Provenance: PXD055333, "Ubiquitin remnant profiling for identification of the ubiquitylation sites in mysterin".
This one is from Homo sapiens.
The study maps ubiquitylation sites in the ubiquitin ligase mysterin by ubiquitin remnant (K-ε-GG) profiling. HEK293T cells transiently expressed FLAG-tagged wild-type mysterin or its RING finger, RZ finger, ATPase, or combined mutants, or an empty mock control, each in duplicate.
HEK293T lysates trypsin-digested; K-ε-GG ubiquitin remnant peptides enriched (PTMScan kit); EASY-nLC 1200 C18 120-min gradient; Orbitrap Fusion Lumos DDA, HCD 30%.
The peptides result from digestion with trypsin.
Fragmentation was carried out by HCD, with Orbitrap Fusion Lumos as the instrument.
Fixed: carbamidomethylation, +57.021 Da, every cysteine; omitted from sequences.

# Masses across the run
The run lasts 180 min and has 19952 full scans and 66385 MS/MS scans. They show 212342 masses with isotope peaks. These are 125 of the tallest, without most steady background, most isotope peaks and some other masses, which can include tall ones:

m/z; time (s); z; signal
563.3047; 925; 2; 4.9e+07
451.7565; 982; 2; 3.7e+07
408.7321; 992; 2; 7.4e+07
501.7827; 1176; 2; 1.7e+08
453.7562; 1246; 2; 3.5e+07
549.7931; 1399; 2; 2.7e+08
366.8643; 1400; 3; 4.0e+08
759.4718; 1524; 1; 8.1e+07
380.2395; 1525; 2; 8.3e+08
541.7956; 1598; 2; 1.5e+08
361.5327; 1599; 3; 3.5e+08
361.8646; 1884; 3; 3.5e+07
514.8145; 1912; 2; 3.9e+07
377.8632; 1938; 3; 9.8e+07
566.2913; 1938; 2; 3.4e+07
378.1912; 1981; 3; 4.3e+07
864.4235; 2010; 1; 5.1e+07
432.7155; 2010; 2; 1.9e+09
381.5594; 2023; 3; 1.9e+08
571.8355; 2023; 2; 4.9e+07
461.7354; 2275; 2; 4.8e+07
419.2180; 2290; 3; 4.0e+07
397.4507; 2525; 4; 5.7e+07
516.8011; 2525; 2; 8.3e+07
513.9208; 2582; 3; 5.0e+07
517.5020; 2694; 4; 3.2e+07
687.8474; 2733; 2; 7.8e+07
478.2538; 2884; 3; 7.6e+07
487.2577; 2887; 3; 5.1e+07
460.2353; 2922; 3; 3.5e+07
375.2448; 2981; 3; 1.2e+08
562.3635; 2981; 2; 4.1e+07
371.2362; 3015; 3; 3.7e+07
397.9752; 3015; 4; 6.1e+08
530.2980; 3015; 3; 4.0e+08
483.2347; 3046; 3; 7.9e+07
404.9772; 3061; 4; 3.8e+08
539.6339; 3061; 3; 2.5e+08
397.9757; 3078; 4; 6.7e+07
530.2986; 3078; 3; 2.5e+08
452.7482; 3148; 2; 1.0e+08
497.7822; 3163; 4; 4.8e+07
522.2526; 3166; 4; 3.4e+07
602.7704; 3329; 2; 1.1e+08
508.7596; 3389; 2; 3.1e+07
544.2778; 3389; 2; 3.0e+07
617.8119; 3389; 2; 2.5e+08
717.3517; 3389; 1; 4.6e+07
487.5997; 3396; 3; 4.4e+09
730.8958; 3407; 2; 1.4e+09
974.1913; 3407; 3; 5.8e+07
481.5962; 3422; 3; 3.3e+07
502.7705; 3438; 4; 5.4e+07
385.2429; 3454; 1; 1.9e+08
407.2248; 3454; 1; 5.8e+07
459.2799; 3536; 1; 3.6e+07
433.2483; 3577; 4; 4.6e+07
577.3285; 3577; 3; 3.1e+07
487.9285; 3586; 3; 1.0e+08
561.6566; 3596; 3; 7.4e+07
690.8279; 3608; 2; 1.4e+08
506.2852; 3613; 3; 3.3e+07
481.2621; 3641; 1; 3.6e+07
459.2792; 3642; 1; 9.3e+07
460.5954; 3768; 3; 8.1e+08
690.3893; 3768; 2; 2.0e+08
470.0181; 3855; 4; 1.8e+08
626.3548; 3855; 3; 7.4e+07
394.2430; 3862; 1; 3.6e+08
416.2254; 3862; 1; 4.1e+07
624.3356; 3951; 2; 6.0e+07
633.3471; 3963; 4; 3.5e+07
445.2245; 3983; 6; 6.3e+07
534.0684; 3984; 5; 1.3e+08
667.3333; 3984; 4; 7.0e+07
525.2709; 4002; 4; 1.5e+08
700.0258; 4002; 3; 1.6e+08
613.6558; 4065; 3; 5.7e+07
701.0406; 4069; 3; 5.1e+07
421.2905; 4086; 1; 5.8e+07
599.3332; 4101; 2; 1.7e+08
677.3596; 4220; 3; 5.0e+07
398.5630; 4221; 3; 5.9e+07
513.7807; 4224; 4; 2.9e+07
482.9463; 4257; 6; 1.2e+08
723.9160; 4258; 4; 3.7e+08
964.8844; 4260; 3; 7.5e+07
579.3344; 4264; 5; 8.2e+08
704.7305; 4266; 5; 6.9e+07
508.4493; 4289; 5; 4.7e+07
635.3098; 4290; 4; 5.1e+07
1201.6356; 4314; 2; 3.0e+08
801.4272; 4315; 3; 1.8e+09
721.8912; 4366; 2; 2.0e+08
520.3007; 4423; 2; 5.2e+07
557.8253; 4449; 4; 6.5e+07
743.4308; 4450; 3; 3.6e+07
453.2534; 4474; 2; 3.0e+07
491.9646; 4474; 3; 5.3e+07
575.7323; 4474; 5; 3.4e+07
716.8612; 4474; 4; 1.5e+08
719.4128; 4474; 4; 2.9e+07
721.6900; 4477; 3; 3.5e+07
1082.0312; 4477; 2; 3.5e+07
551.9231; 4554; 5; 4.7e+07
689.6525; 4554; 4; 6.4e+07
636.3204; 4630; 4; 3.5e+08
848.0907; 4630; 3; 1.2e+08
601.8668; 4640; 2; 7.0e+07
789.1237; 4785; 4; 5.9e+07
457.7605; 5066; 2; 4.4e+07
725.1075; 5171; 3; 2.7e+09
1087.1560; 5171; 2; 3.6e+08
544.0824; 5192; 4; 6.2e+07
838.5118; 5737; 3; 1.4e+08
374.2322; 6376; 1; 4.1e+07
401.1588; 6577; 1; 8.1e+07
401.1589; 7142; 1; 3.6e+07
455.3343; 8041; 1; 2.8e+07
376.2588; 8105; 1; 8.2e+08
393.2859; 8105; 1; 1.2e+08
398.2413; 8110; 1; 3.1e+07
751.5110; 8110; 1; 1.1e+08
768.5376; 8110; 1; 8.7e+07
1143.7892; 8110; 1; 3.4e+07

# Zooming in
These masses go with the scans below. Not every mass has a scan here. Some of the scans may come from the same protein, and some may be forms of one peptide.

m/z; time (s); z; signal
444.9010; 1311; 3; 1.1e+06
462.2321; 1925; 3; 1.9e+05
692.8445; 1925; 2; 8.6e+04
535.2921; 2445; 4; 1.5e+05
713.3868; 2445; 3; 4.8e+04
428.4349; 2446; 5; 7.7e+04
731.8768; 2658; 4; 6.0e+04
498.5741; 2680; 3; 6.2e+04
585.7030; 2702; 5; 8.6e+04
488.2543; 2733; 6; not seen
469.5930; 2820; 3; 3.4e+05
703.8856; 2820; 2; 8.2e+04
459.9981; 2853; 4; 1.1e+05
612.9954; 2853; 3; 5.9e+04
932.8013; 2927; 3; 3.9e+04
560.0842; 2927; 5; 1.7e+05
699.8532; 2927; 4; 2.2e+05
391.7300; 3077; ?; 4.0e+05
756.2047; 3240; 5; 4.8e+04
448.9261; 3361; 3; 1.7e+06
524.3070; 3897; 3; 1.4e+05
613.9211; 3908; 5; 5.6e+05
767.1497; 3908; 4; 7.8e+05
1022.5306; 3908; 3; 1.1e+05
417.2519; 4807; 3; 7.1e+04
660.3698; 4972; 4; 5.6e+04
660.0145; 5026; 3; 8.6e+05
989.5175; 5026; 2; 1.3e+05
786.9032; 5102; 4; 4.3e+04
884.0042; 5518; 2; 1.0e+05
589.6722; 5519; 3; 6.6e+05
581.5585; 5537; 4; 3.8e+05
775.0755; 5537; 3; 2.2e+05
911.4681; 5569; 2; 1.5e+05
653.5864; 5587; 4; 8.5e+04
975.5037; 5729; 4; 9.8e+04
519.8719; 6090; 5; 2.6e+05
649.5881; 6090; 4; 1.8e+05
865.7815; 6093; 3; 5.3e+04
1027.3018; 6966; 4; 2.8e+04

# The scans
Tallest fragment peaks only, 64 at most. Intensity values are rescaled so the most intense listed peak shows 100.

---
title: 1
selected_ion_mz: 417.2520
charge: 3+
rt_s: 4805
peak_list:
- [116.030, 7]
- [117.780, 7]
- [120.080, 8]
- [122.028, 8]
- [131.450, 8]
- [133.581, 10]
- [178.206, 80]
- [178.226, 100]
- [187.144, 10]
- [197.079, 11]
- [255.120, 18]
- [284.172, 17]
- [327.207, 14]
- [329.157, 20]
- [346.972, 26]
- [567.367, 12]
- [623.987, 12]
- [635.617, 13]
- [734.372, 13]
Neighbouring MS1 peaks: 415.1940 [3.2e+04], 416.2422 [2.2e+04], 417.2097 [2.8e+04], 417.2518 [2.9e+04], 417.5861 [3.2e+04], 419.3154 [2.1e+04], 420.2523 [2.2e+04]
Fragment matches: [(284.17, "y2"), (567.37, "y5")]
Shortlist:
- VGLNWLALVHK (0.60)

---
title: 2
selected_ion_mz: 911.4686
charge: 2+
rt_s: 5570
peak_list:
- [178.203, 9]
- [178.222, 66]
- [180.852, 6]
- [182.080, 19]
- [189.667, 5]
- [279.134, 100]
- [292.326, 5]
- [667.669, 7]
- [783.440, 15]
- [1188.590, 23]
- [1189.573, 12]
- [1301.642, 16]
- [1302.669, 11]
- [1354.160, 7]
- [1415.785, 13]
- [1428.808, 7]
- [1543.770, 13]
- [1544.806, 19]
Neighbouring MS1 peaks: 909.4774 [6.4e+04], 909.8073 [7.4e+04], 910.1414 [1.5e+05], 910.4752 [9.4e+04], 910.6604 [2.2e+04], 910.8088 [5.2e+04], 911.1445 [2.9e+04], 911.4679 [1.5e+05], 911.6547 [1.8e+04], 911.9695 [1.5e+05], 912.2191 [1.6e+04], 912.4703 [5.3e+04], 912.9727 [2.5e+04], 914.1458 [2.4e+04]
Fragment matches: [(279.13, "y2"), (1188.59, "b9"), (182.08, "y1"), (783.44, "b6"), (1543.77, "b12")]
Shortlist:
- K[GG]ENIIAFEEIIEPY (0.85)

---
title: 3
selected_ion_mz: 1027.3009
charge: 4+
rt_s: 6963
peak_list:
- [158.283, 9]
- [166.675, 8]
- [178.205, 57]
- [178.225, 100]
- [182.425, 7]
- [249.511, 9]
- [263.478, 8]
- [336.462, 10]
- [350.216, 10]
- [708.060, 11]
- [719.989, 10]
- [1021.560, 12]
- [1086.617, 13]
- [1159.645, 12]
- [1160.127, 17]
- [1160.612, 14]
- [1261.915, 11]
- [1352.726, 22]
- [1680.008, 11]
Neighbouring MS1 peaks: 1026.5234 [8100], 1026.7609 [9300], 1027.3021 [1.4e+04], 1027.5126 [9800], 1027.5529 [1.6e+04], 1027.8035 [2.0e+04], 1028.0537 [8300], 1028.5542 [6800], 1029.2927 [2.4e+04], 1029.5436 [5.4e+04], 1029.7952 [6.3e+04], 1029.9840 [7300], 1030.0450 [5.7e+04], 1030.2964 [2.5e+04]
Fragment matches: no assignments
Shortlist: none found

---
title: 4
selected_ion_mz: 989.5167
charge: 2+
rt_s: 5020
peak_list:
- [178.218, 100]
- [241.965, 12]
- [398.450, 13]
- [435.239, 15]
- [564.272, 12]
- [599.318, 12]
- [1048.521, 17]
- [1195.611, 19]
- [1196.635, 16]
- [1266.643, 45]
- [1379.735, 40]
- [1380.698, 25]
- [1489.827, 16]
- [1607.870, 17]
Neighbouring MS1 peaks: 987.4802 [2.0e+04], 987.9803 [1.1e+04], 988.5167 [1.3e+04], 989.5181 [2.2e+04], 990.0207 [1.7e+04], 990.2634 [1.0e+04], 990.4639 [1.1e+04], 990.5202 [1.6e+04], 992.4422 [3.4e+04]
Fragment matches: [(1266.64, "y10"), (1379.74, "y11"), (1195.61, "y9"), (1048.52, "y8"), (435.24, "y3"), (599.32, "b4"), (564.27, "y4")]
Shortlist:
- K[GG]ENIIAFEEIIEPYR (0.90)

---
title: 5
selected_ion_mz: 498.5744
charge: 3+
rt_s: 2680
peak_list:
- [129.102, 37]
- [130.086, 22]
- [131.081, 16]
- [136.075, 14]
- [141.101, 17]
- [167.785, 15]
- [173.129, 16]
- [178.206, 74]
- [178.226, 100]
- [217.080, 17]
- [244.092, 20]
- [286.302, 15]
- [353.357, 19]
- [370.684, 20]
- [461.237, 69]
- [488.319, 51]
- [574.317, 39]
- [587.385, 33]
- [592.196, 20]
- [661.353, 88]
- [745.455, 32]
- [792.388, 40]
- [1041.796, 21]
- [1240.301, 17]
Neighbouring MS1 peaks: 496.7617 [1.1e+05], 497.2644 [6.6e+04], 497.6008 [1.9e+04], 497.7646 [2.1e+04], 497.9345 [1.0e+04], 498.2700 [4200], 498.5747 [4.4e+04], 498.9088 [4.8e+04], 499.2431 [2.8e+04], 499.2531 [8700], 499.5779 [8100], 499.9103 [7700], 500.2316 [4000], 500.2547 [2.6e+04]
Fragment matches: [(661.35, "y6"), (461.24, "y4"), (792.39, "y7"), (574.32, "y5"), (129.10, "y1-H2O"), (130.09, "y1-NH3")]
Shortlist:
- QAMK[GG]EMSIDQAK (0.90)

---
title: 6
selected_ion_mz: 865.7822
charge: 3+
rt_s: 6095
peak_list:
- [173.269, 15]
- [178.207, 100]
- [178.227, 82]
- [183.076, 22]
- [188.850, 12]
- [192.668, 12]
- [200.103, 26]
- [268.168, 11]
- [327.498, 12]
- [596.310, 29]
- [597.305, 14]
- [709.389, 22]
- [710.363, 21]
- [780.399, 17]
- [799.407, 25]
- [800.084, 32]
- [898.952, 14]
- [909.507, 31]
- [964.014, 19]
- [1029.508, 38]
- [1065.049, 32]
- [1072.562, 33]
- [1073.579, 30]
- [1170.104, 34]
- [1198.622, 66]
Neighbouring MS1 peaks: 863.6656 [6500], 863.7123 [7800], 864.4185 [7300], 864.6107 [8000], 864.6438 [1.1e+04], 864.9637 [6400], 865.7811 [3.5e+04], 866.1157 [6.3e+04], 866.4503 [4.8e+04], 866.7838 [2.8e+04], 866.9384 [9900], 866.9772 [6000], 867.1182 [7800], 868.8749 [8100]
Fragment matches: [(1198.62, "y20++"), (1029.51, "y16++"), (1170.10, "y19++"), (1072.56, "y8"), (1065.05, "y17++"), (909.51, "y7"), (596.31, "y4"), (200.10, "b2"), (183.08, "b2-NH3"), (709.39, "y5"), (964.01, "y15++"), (898.95, "y14-NH3++"), (268.17, "internal GPL")]
Shortlist:
- AQGPLAMLQHFDTIYSILHHFR (0.90)

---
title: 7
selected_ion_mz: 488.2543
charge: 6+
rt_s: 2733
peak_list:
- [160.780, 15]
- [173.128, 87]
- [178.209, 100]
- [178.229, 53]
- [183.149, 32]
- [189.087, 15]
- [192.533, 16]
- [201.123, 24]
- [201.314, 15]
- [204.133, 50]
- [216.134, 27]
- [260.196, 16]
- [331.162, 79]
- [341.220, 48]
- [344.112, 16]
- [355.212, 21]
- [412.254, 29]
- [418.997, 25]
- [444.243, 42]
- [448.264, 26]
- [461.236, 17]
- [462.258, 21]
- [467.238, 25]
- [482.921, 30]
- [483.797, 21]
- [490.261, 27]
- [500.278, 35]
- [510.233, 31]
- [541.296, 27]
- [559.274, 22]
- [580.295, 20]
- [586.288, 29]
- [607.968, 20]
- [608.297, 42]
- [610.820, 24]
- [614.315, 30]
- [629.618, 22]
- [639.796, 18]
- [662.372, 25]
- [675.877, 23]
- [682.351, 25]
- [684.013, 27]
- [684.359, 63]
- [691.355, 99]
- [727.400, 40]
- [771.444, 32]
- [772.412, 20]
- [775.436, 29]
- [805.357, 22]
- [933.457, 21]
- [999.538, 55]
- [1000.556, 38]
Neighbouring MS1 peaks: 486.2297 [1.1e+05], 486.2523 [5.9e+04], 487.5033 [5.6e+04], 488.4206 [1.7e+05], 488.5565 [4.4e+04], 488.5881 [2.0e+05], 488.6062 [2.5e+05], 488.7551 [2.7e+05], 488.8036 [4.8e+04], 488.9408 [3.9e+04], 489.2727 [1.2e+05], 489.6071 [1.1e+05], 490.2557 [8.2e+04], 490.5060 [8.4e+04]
Fragment matches: [(691.36, "y12++"), (331.16, "b3"), (204.13, "y2"), (444.24, "b4"), (586.29, "y10++"), (684.01, "y17+++"), (216.13, "b2"), (467.24, "y8++"), (682.35, "y12-H2O++"), (805.36, "y7"), (559.27, "b5"), (933.46, "y8"), (772.41, "b13++"), (461.24, "y12+++")]
Shortlist:
- KSDLDTSKPLSEK[GG]PITHKVEEEDGK (0.50)
- KSDLDTSK[GG]PLSEKPITHKVEEEDGK (0.40)
Too few site-determining ions to place the modification firmly.

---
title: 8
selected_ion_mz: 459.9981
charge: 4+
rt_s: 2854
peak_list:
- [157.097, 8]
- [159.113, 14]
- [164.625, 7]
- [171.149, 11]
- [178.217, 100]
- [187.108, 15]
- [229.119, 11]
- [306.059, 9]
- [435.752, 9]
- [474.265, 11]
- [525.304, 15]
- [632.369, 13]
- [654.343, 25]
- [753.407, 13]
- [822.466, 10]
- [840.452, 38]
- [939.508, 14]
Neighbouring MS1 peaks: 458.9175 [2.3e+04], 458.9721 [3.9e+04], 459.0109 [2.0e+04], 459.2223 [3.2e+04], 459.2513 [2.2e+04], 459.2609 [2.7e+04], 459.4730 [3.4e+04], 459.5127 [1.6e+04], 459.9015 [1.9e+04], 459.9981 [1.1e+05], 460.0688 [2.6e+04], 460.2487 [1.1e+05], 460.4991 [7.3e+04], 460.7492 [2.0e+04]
Fragment matches: [(840.45, "y7"), (654.34, "y5"), (525.30, "y4"), (939.51, "y8"), (753.41, "y6"), (157.10, "a2")]
Shortlist:
- SPGTK[GG]DVVVSVEYSKK (0.90)

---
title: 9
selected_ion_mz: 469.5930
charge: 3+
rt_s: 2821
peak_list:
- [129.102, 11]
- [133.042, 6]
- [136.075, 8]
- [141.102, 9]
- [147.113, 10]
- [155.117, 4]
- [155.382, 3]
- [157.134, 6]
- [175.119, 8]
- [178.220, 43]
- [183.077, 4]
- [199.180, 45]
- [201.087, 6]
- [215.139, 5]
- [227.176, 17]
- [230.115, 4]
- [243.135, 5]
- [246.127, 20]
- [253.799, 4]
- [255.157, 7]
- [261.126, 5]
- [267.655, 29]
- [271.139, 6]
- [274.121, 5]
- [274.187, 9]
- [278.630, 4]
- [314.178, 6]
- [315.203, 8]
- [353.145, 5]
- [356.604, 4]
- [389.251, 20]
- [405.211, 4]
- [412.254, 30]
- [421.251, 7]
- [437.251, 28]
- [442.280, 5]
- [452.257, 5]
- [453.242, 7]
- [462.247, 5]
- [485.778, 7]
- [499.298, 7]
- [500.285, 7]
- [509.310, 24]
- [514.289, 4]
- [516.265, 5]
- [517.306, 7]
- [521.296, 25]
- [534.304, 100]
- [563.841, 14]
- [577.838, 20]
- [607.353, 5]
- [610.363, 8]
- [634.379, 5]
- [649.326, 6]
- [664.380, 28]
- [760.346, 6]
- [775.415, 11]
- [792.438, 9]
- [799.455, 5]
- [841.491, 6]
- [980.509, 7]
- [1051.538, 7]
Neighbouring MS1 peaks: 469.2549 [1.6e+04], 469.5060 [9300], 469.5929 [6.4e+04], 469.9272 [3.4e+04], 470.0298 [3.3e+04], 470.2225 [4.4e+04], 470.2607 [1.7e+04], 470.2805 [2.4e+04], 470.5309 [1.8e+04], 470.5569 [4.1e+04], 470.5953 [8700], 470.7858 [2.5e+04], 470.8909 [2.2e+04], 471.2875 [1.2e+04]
Fragment matches: [(199.18, "a2"), (664.38, "y4"), (389.25, "y2"), (227.18, "b2"), (775.42, "y5-NH3"), (129.10, "y1-H2O"), (147.11, "y1"), (792.44, "y5"), (980.51, "y7"), (517.31, "y3"), (1051.54, "y8"), (500.29, "y3-NH3"), (499.30, "y3-H2O"), (514.29, "b5")]
Shortlist:
- LLEASTQFQK[GG]K (0.99)

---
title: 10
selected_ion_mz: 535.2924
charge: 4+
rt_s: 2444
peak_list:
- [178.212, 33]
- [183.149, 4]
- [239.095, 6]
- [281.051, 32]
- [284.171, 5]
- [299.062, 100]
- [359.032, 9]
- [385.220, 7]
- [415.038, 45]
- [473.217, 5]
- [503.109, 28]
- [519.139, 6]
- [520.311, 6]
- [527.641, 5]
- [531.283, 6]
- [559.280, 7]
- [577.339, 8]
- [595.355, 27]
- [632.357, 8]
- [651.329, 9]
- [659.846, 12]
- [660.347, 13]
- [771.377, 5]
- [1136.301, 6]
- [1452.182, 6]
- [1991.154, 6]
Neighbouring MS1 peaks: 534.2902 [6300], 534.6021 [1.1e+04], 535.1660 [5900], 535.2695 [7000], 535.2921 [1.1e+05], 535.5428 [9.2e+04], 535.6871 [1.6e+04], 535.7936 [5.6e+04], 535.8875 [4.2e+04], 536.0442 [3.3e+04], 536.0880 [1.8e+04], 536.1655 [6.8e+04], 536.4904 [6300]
Fragment matches: [(595.36, "y5"), (651.33, "b12++"), (577.34, "y5-H2O"), (632.36, "y10++"), (385.22, "y3"), (284.17, "y2")]
Shortlist:
- KSDLDTSKPLSEK[GG]PITHK (0.90)

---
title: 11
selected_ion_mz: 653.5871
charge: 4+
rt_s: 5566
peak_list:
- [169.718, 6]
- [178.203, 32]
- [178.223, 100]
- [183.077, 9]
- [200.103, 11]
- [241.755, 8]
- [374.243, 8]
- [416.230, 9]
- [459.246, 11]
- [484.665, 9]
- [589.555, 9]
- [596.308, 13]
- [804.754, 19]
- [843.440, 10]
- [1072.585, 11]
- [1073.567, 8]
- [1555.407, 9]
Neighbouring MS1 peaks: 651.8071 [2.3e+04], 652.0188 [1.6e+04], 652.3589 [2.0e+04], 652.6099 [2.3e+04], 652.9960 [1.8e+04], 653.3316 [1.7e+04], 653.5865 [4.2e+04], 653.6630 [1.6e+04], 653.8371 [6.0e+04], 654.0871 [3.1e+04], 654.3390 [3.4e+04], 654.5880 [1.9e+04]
Against scan 6, the neutral mass is about 15.99 Da heavier. Shared peaks include that scan's b2, y4 and y8.
Fragment matches: [(804.75, "y20+++"), (596.31, "y4"), (1072.59, "y8"), (200.10, "b2"), (459.25, "y3"), (843.44, "y13++"), (183.08, "b2-NH3")]
Shortlist:
- AQGPLAM[Oxidation]LQHFDTIYSILHHFR (0.60)

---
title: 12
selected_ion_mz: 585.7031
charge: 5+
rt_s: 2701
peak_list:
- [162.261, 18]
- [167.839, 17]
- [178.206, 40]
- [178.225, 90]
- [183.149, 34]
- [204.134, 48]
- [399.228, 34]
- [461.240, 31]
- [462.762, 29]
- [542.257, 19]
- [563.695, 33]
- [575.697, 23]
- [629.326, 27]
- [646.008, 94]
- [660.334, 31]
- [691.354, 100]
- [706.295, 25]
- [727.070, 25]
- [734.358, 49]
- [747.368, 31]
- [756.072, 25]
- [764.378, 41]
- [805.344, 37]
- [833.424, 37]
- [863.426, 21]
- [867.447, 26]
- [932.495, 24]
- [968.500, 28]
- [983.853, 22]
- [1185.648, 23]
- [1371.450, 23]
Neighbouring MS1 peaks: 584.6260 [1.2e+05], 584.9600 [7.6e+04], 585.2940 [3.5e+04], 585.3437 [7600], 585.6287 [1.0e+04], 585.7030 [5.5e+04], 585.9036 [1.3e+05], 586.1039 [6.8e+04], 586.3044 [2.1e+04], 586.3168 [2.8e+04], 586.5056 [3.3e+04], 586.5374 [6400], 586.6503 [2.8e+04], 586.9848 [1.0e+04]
Fragment matches: [(691.35, "y12++"), (646.01, "y17+++"), (204.13, "y2"), (805.34, "y7"), (461.24, "y12+++"), (968.50, "y17++"), (706.30, "y6"), (863.43, "y15++")]
Shortlist:
- KSDLDTSK[GG]PLSEKPITHKVEEEDGK (0.45)
- K[GG]SDLDTSKPLSEKPITHKVEEEDGK (0.40)
Too few site-determining ions to place the modification firmly.

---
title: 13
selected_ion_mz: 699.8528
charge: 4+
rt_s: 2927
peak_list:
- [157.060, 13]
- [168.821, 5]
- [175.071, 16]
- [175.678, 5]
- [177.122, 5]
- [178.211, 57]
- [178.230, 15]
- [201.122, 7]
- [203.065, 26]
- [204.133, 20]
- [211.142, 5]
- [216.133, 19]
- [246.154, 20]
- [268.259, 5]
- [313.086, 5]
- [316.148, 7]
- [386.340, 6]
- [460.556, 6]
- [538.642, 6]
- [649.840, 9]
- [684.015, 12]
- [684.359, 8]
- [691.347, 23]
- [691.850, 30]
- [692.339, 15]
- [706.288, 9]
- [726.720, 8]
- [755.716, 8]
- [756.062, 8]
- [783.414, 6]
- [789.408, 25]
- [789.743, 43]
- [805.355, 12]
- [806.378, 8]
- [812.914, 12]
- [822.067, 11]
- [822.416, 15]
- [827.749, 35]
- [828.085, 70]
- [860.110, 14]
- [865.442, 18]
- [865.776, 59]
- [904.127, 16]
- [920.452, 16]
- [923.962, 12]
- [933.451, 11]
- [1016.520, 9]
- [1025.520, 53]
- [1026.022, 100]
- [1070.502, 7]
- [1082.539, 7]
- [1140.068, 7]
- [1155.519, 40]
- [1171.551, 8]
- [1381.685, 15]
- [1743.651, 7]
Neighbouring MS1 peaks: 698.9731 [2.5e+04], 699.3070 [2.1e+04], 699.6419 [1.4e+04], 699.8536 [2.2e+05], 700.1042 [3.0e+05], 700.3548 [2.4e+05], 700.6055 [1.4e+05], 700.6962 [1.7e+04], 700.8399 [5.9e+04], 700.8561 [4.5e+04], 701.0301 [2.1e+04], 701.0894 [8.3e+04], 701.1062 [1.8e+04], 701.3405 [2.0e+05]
Fragment matches: [(1026.02, "y17++ isotope"), (828.09, "y21+++ isotope"), (1025.52, "y17++"), (789.74, "y20+++ isotope"), (827.75, "y21+++"), (691.85, "y12++ isotope"), (203.07, "b2"), (789.41, "y20+++"), (691.35, "y12++"), (204.13, "y2"), (865.44, "y22+++"), (920.45, "y15++"), (175.07, "a2"), (1381.69, "y12"), (805.36, "y7"), (923.96, "b16-NH3++"), (684.02, "y17+++"), (933.45, "y8"), (706.29, "y6"), (1016.52, "y17-H2O++"), (726.72, "y18+++"), (755.72, "y19+++"), (1171.55, "y10"), (1070.50, "y9"), (316.15, "b3")]
Shortlist:
- SDLDTSKPLSEK[GG]PITHKVEEEDGK (0.99)

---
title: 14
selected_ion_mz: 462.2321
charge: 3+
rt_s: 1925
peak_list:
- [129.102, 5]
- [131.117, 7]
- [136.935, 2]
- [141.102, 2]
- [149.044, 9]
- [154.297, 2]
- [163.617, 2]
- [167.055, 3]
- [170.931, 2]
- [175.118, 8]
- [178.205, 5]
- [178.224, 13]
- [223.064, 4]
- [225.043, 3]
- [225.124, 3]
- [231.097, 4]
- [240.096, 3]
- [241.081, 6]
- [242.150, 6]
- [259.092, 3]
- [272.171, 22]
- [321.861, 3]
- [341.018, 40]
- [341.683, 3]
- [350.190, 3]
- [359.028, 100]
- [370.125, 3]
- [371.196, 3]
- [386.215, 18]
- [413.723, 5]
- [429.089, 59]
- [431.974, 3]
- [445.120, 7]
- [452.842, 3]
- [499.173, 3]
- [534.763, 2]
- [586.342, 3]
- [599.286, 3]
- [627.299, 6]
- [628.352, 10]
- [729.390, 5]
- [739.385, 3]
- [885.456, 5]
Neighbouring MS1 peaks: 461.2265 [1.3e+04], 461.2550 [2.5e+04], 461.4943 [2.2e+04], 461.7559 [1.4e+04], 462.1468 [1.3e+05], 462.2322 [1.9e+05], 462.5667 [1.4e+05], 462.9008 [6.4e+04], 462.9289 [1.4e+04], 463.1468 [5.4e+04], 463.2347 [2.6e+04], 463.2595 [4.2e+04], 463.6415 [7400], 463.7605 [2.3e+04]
Fragment matches: [(272.17, "y2"), (386.22, "y3"), (628.35, "y4"), (175.12, "y1"), (627.30, "y9-H2O++"), (242.15, "b2"), (885.46, "y6"), (225.12, "b2-NH3"), (739.39, "y5-NH3"), (371.20, "b3")]
Shortlist:
- LQEEEQK[GG]NPR (0.99)

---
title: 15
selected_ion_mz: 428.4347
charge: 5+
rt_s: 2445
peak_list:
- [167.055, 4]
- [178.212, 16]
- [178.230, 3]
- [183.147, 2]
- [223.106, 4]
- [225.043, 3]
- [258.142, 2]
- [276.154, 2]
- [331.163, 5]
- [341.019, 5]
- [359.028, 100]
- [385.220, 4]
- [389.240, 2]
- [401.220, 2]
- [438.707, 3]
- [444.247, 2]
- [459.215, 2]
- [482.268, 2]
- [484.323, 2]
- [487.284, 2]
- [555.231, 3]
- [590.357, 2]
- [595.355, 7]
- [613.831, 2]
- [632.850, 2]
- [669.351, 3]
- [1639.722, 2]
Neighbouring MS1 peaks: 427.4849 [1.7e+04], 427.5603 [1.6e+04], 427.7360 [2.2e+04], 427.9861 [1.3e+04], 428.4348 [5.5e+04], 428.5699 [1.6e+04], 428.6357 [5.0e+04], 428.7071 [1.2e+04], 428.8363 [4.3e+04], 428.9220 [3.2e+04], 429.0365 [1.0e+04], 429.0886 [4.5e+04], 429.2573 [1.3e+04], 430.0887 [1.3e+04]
Fragment matches: [(595.36, "y5"), (331.16, "b3"), (385.22, "y3"), (444.25, "b4")]
Shortlist:
- KSDLDTSKPLSEK[GG]PITHK (0.30)
- KSDLDTSK[GG]PLSEKPITHK (0.30)
Too few site-determining ions to place the modification firmly.

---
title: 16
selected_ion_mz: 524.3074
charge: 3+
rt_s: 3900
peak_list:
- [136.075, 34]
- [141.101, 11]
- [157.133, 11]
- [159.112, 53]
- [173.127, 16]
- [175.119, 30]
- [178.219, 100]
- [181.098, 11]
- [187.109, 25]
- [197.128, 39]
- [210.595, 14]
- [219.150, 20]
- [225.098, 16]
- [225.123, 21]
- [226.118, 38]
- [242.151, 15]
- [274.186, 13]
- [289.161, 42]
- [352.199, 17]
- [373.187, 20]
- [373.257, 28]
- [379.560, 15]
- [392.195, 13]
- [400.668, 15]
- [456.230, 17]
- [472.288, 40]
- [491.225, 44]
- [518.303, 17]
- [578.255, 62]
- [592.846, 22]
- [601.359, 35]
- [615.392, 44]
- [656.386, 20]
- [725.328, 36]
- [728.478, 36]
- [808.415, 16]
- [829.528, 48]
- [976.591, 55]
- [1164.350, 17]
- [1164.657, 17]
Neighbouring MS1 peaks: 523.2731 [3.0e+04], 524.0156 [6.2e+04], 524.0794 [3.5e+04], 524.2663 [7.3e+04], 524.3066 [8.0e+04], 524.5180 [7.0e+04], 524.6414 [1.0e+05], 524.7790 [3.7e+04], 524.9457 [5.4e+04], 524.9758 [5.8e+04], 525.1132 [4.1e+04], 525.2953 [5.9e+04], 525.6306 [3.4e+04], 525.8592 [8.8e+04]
Fragment matches: [(976.59, "y7"), (829.53, "y6"), (615.39, "y4"), (728.48, "y5"), (601.36, "y9++"), (175.12, "y1"), (373.26, "y3"), (592.85, "y9-NH3++"), (225.12, "b2-NH3"), (373.19, "internal PQF"), (656.39, "y10-H2O++"), (352.20, "b3-H2O"), (518.30, "parent-H2O+++"), (242.15, "b2"), (274.19, "y2")]
Shortlist:
- QLQPQFTLK[GG]VVR (0.99)

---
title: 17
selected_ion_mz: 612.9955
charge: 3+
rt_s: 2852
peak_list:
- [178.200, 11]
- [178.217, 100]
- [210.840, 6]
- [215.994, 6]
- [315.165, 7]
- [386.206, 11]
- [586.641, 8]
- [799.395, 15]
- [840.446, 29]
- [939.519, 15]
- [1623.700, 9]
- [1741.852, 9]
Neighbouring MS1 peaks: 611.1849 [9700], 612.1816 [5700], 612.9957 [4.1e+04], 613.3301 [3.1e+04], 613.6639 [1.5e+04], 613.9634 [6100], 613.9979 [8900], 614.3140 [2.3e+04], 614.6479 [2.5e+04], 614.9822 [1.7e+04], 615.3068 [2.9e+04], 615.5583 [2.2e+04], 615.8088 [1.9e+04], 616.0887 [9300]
Fragment matches: [(840.45, "y7"), (939.52, "y8"), (799.40, "b7")]
Shortlist:
- SPGTK[GG]DVVVSVEYSKK (0.60)

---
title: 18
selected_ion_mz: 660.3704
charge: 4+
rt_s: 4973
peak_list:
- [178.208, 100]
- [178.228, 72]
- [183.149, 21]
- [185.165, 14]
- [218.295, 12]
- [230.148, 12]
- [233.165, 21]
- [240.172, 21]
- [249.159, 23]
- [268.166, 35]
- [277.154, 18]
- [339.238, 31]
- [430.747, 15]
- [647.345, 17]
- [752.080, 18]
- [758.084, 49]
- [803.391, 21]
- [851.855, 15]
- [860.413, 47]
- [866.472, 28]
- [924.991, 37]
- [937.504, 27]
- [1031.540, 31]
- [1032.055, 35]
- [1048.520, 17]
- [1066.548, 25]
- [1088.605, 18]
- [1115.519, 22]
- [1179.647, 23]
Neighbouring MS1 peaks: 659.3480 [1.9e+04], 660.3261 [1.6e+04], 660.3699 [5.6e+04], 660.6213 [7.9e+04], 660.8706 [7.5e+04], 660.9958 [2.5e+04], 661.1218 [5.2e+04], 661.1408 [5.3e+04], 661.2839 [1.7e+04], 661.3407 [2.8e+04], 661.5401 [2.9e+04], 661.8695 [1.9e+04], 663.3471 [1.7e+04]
Fragment matches: [(758.08, "y19+++"), (924.99, "y15++"), (268.17, "b3"), (1031.54, "y17++"), (866.47, "y7"), (937.50, "y8"), (1066.55, "y9"), (1179.65, "y10"), (240.17, "a3")]
Shortlist:
- GPIVPLNVADQK[GG]LLEASTQFQKK (0.90)

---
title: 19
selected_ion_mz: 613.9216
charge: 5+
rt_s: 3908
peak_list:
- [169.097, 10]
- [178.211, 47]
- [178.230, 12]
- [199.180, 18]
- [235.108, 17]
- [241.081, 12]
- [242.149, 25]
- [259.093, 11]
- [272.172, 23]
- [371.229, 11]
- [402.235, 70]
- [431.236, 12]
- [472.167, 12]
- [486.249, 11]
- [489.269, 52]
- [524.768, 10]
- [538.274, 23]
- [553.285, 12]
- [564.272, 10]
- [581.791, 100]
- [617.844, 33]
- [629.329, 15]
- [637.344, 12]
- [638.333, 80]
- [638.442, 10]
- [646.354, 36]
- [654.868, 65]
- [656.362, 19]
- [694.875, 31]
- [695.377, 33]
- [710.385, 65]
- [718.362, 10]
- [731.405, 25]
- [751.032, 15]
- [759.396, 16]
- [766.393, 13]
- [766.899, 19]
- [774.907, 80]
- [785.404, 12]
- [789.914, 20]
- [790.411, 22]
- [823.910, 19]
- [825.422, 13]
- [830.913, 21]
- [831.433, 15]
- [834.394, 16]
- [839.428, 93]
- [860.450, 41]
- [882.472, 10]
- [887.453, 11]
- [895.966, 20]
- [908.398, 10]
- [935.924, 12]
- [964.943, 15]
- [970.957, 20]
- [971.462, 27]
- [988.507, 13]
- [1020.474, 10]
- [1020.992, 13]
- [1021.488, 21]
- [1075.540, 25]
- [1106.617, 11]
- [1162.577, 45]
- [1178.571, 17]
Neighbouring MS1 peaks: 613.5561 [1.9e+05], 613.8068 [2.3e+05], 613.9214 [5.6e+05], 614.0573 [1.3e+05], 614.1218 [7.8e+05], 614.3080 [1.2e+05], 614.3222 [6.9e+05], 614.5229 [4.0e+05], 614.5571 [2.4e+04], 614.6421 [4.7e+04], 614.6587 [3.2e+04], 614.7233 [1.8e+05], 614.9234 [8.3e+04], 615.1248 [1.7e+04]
Fragment matches: [(581.79, "y10++"), (839.43, "b15++"), (774.91, "b14++"), (638.33, "y11++"), (402.24, "y4"), (710.39, "b13++"), (489.27, "y5"), (1162.58, "y10"), (860.45, "y7"), (646.35, "b12++"), (695.38, "y12++ isotope"), (617.84, "b11++"), (694.88, "y12++"), (242.15, "internal LQ"), (731.41, "y6"), (1075.54, "y9"), (538.27, "y9++"), (830.91, "b15-NH3++"), (895.97, "b16++"), (656.36, "b6"), (823.91, "y14++"), (759.40, "y13++"), (629.33, "y11-H2O++"), (988.51, "y8"), (766.39, "y20+++"), (637.34, "b12-H2O++"), (431.24, "b12+++"), (241.08, "internal EE-H2O"), (371.23, "b3"), (887.45, "b16-NH3++"), (1106.62, "b10"), (486.25, "y8-NH3++"), (259.09, "internal EE")]
Shortlist:
- LKEGLDISHLQGQEELLSSQEK[GG]SPGTK (0.99)

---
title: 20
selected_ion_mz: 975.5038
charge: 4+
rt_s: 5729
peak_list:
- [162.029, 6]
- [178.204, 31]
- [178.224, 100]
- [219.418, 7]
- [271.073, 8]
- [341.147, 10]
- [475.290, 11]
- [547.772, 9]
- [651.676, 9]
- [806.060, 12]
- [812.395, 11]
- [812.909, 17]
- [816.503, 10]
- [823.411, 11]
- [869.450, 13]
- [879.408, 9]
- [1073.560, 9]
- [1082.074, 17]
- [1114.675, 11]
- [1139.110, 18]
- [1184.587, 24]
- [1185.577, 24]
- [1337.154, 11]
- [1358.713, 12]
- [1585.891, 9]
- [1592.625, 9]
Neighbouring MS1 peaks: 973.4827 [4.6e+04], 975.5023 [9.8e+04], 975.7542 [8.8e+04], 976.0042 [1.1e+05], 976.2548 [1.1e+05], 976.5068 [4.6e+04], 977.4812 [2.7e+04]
Fragment matches: [(1184.59, "b11"), (1082.07, "y19++"), (869.45, "b8"), (1114.68, "y9"), (475.29, "y4"), (812.40, "b15++"), (341.15, "internal PEN"), (816.50, "y6"), (1073.56, "y19-NH3++"), (1585.89, "y14")]
Shortlist:
- KKEPVGDDESVPENVLSFDDLTADALANLK[GG]VSQIK (0.60)

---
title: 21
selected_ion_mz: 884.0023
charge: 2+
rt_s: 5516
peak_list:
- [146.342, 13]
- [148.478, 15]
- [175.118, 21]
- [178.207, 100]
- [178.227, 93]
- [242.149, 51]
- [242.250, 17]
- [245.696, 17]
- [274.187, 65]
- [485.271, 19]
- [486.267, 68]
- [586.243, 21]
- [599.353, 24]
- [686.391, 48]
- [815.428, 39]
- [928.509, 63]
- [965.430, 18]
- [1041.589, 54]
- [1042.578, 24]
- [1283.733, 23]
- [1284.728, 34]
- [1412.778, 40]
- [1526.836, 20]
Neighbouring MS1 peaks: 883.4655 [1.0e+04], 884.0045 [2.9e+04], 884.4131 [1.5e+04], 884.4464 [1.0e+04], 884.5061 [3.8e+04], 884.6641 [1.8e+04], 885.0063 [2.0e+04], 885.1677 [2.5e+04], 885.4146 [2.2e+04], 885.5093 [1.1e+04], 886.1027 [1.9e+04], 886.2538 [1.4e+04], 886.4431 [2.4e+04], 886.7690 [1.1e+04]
Fragment matches: [(486.27, "y4"), (274.19, "y2"), (928.51, "y8"), (1041.59, "y9"), (242.15, "b2"), (686.39, "y6"), (1412.78, "y11"), (815.43, "y7"), (1284.73, "y10 isotope"), (599.35, "y5"), (1283.73, "y10"), (175.12, "y1"), (485.27, "internal LEK[GG]")]
Shortlist:
- LQLEK[GG]LLESLPDVR (0.99)

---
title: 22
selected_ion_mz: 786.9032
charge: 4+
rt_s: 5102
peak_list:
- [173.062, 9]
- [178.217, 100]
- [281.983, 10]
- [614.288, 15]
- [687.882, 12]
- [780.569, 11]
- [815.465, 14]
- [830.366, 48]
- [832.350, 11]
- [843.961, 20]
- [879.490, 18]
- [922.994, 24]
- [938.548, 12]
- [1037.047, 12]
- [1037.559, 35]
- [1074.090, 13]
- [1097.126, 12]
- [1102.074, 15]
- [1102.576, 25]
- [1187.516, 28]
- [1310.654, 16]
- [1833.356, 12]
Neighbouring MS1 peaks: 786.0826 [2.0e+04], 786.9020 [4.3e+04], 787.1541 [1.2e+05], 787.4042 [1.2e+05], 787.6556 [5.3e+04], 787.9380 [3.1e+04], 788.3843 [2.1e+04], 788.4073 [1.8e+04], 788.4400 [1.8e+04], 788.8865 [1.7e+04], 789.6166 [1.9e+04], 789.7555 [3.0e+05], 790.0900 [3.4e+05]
Fragment matches: [(830.37, "b7"), (1187.52, "b10"), (922.99, "y15++"), (879.49, "y14++"), (614.29, "b5"), (1037.05, "y17++")]
Shortlist:
- RNDDISELEDLSELEDLKDAK[GG]LQTLK (0.30)
- RNDDISELEDLSELEDLK[GG]DAKLQTLK (0.25)
- RNDDISELEDLSELEDLKDAKLQTLK[GG] (0.05)
Too few site-determining ions to place the modification firmly.

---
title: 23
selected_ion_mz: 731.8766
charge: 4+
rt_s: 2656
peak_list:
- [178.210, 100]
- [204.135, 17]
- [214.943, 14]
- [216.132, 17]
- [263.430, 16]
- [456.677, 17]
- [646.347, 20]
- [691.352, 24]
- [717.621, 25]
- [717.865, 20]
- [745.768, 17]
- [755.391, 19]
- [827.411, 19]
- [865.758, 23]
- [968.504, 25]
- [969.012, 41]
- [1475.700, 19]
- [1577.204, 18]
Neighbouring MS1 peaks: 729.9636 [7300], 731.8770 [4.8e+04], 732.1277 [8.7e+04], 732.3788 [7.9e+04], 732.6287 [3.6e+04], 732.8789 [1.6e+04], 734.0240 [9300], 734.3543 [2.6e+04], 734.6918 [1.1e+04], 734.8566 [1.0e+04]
Fragment matches: [(969.01, "y17++ isotope"), (968.50, "y17++"), (691.35, "y12++"), (755.39, "y13++"), (204.14, "y2"), (216.13, "b2")]
Shortlist:
- KSDLDTSK[GG]PLSEKPITHKVEEEDGK (0.30)
- K[GG]SDLDTSKPLSEKPITHKVEEEDGK (0.30)
Too few site-determining ions to place the modification firmly.

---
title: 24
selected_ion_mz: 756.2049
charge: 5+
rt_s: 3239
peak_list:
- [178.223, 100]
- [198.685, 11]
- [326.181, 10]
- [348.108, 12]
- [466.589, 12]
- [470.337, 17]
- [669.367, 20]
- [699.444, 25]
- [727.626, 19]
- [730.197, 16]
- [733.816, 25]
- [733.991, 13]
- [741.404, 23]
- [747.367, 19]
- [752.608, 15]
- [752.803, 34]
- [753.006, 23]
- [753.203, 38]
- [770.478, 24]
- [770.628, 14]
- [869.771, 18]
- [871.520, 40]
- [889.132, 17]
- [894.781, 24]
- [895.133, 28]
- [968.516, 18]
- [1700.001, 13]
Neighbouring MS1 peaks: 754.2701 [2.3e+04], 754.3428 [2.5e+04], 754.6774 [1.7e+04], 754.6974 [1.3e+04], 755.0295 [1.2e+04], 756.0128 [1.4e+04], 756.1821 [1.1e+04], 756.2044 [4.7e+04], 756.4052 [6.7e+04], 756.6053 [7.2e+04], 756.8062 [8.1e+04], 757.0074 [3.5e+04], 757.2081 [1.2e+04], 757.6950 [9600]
Fragment matches: [(871.52, "y8"), (753.20, "parent-NH3^5 2nd isotope"), (752.80, "parent-NH3^5"), (699.44, "y6"), (770.48, "y7"), (753.01, "parent-NH3^5 isotope"), (669.37, "b18+++"), (869.77, "b23+++"), (470.34, "y4"), (752.61, "parent-H2O^5")]
Shortlist:
- KSDLDTSKPLSEKPITHKVEEEDGK[GG]TATQPLLK (0.35)
- KSDLDTSKPLSEKPITHK[GG]VEEEDGKTATQPLLK (0.10)
- KSDLDTSKPLSEK[GG]PITHKVEEEDGKTATQPLLK (0.05)
- KSDLDTSK[GG]PLSEKPITHKVEEEDGKTATQPLLK (0.05)
Too few site-determining ions to place the modification firmly.

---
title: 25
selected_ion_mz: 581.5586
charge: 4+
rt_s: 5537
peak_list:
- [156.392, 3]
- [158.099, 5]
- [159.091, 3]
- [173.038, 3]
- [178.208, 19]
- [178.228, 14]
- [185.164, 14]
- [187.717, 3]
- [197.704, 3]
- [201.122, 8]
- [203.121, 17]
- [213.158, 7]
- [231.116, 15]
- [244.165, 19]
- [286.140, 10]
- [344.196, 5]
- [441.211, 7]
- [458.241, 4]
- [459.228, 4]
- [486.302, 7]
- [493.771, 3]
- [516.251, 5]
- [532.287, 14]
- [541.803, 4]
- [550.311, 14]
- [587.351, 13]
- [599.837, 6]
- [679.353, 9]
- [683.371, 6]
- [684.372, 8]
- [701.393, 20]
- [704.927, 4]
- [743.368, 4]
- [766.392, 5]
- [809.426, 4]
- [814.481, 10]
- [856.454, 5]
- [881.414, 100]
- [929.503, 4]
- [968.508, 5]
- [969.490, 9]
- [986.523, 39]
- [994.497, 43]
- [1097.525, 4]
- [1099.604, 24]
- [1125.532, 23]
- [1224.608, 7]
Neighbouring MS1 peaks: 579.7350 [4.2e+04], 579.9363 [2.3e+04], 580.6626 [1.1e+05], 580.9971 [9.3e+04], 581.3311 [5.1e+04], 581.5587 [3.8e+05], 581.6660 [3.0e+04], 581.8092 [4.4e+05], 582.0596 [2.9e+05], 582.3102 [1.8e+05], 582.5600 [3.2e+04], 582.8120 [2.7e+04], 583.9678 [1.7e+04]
Fragment matches: [(881.41, "b7"), (994.50, "b8"), (986.52, "y8"), (1099.60, "y9"), (1125.53, "b9"), (701.39, "y5"), (244.17, "y2"), (203.12, "internal MV-CO"), (231.12, "internal MV"), (185.16, "internal VL-CO"), (550.31, "y9++"), (532.29, "b4"), (587.35, "y4"), (286.14, "internal LGD"), (814.48, "y6"), (679.35, "b5"), (969.49, "y8-NH3"), (684.37, "y5-NH3"), (486.30, "y3"), (213.16, "internal VL"), (1224.61, "b10"), (441.21, "b7++"), (599.84, "y10++"), (766.39, "b6"), (968.51, "y8-H2O"), (929.50, "y7"), (459.23, "internal DIMV"), (493.77, "y8++")]
Shortlist:
- FRIDFSDIMVLGDINTK[GG]PK (0.99)

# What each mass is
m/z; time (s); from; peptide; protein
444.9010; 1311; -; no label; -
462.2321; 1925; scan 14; LQEEEQK[GG]NPR; VANGL2
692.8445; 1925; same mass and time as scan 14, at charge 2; LQEEEQK[GG]NPR; VANGL2
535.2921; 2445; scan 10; KSDLDTSKPLSEK[GG]PITHK; SLC12A2
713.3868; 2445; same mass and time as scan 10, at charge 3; KSDLDTSKPLSEK[GG]PITHK; SLC12A2
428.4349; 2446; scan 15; KSDLDTSKPLSEK[GG]PITHK (only a guess); SLC12A2, if the peptide is right
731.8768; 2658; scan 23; KSDLDTSK[GG]PLSEKPITHKVEEEDGK (only a guess); SLC12A2, if the peptide is right
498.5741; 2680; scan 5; QAMK[GG]EMSIDQAK; SLC12A2
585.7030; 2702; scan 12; KSDLDTSK[GG]PLSEKPITHKVEEEDGK (site uncertain); SLC12A2
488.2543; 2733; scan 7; KSDLDTSKPLSEK[GG]PITHKVEEEDGK (site uncertain); SLC12A2
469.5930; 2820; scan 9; LLEASTQFQK[GG]K; SLC12A2
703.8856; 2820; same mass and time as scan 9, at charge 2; LLEASTQFQK[GG]K; SLC12A2
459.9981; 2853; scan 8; SPGTK[GG]DVVVSVEYSKK; SLC12A2
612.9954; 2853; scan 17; SPGTK[GG]DVVVSVEYSKK (uncertain); SLC12A2, if the peptide is right
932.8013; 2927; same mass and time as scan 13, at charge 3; SDLDTSKPLSEK[GG]PITHKVEEEDGK; SLC12A2
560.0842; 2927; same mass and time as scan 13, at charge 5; SDLDTSKPLSEK[GG]PITHKVEEEDGK; SLC12A2
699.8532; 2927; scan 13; SDLDTSKPLSEK[GG]PITHKVEEEDGK; SLC12A2
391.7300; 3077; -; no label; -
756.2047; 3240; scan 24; KSDLDTSKPLSEKPITHKVEEEDGK[GG]TATQPLLK (only a guess); SLC12A2, if the peptide is right
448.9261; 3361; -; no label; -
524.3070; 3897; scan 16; QLQPQFTLK[GG]VVR; VANGL2
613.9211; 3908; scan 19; LKEGLDISHLQGQEELLSSQEK[GG]SPGTK; SLC12A2
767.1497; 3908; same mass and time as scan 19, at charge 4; LKEGLDISHLQGQEELLSSQEK[GG]SPGTK; SLC12A2
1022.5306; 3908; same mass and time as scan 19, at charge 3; LKEGLDISHLQGQEELLSSQEK[GG]SPGTK; SLC12A2
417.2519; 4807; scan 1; VGLNWLALVHK (uncertain); SMARCAD1, if the peptide is right
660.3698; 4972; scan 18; GPIVPLNVADQK[GG]LLEASTQFQKK; SLC12A2
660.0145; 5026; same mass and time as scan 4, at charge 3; K[GG]ENIIAFEEIIEPYR; SLC12A2
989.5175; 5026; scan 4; K[GG]ENIIAFEEIIEPYR; SLC12A2
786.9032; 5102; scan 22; RNDDISELEDLSELEDLKDAK[GG]LQTLK (only a guess); SMARCAD1, if the peptide is right
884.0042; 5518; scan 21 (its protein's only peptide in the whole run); LQLEK[GG]LLESLPDVR; MERTK (rests on one peptide)
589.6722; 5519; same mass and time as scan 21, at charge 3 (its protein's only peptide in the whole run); LQLEK[GG]LLESLPDVR; MERTK (rests on one peptide)
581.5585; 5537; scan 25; FRIDFSDIMVLGDINTK[GG]PK; SLC12A2
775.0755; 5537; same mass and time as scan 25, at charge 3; FRIDFSDIMVLGDINTK[GG]PK; SLC12A2
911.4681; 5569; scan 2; K[GG]ENIIAFEEIIEPY; SLC12A2
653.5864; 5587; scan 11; AQGPLAM[Oxidation]LQHFDTIYSILHHFR (uncertain); NCAPD2, if the peptide is right
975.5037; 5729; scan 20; KKEPVGDDESVPENVLSFDDLTADALANLK[GG]VSQIK (uncertain); SARS1, if the peptide is right
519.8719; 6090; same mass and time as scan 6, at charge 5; AQGPLAMLQHFDTIYSILHHFR; NCAPD2
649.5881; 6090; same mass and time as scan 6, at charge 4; AQGPLAMLQHFDTIYSILHHFR; NCAPD2
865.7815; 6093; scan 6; AQGPLAMLQHFDTIYSILHHFR; NCAPD2
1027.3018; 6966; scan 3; no label; -

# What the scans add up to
- Scans 2, 4, 5, 7, 8, 9, 10, 12, 13, 18, 19 and 25: 11 peptides of Solute carrier family 12 member 2 (SLC12A2, P55011). These scans cover residues 830-841, 922-983, 996-1018 and 1079-1112 of its 1212 residues. Scans 15, 17, 23 and 24 may belong here too.
- Scans 14 and 16: 2 peptides of Vang-like protein 2 (VANGL2, Q9ULK5). These scans cover residues 241-252 and 373-382 of its 521 residues.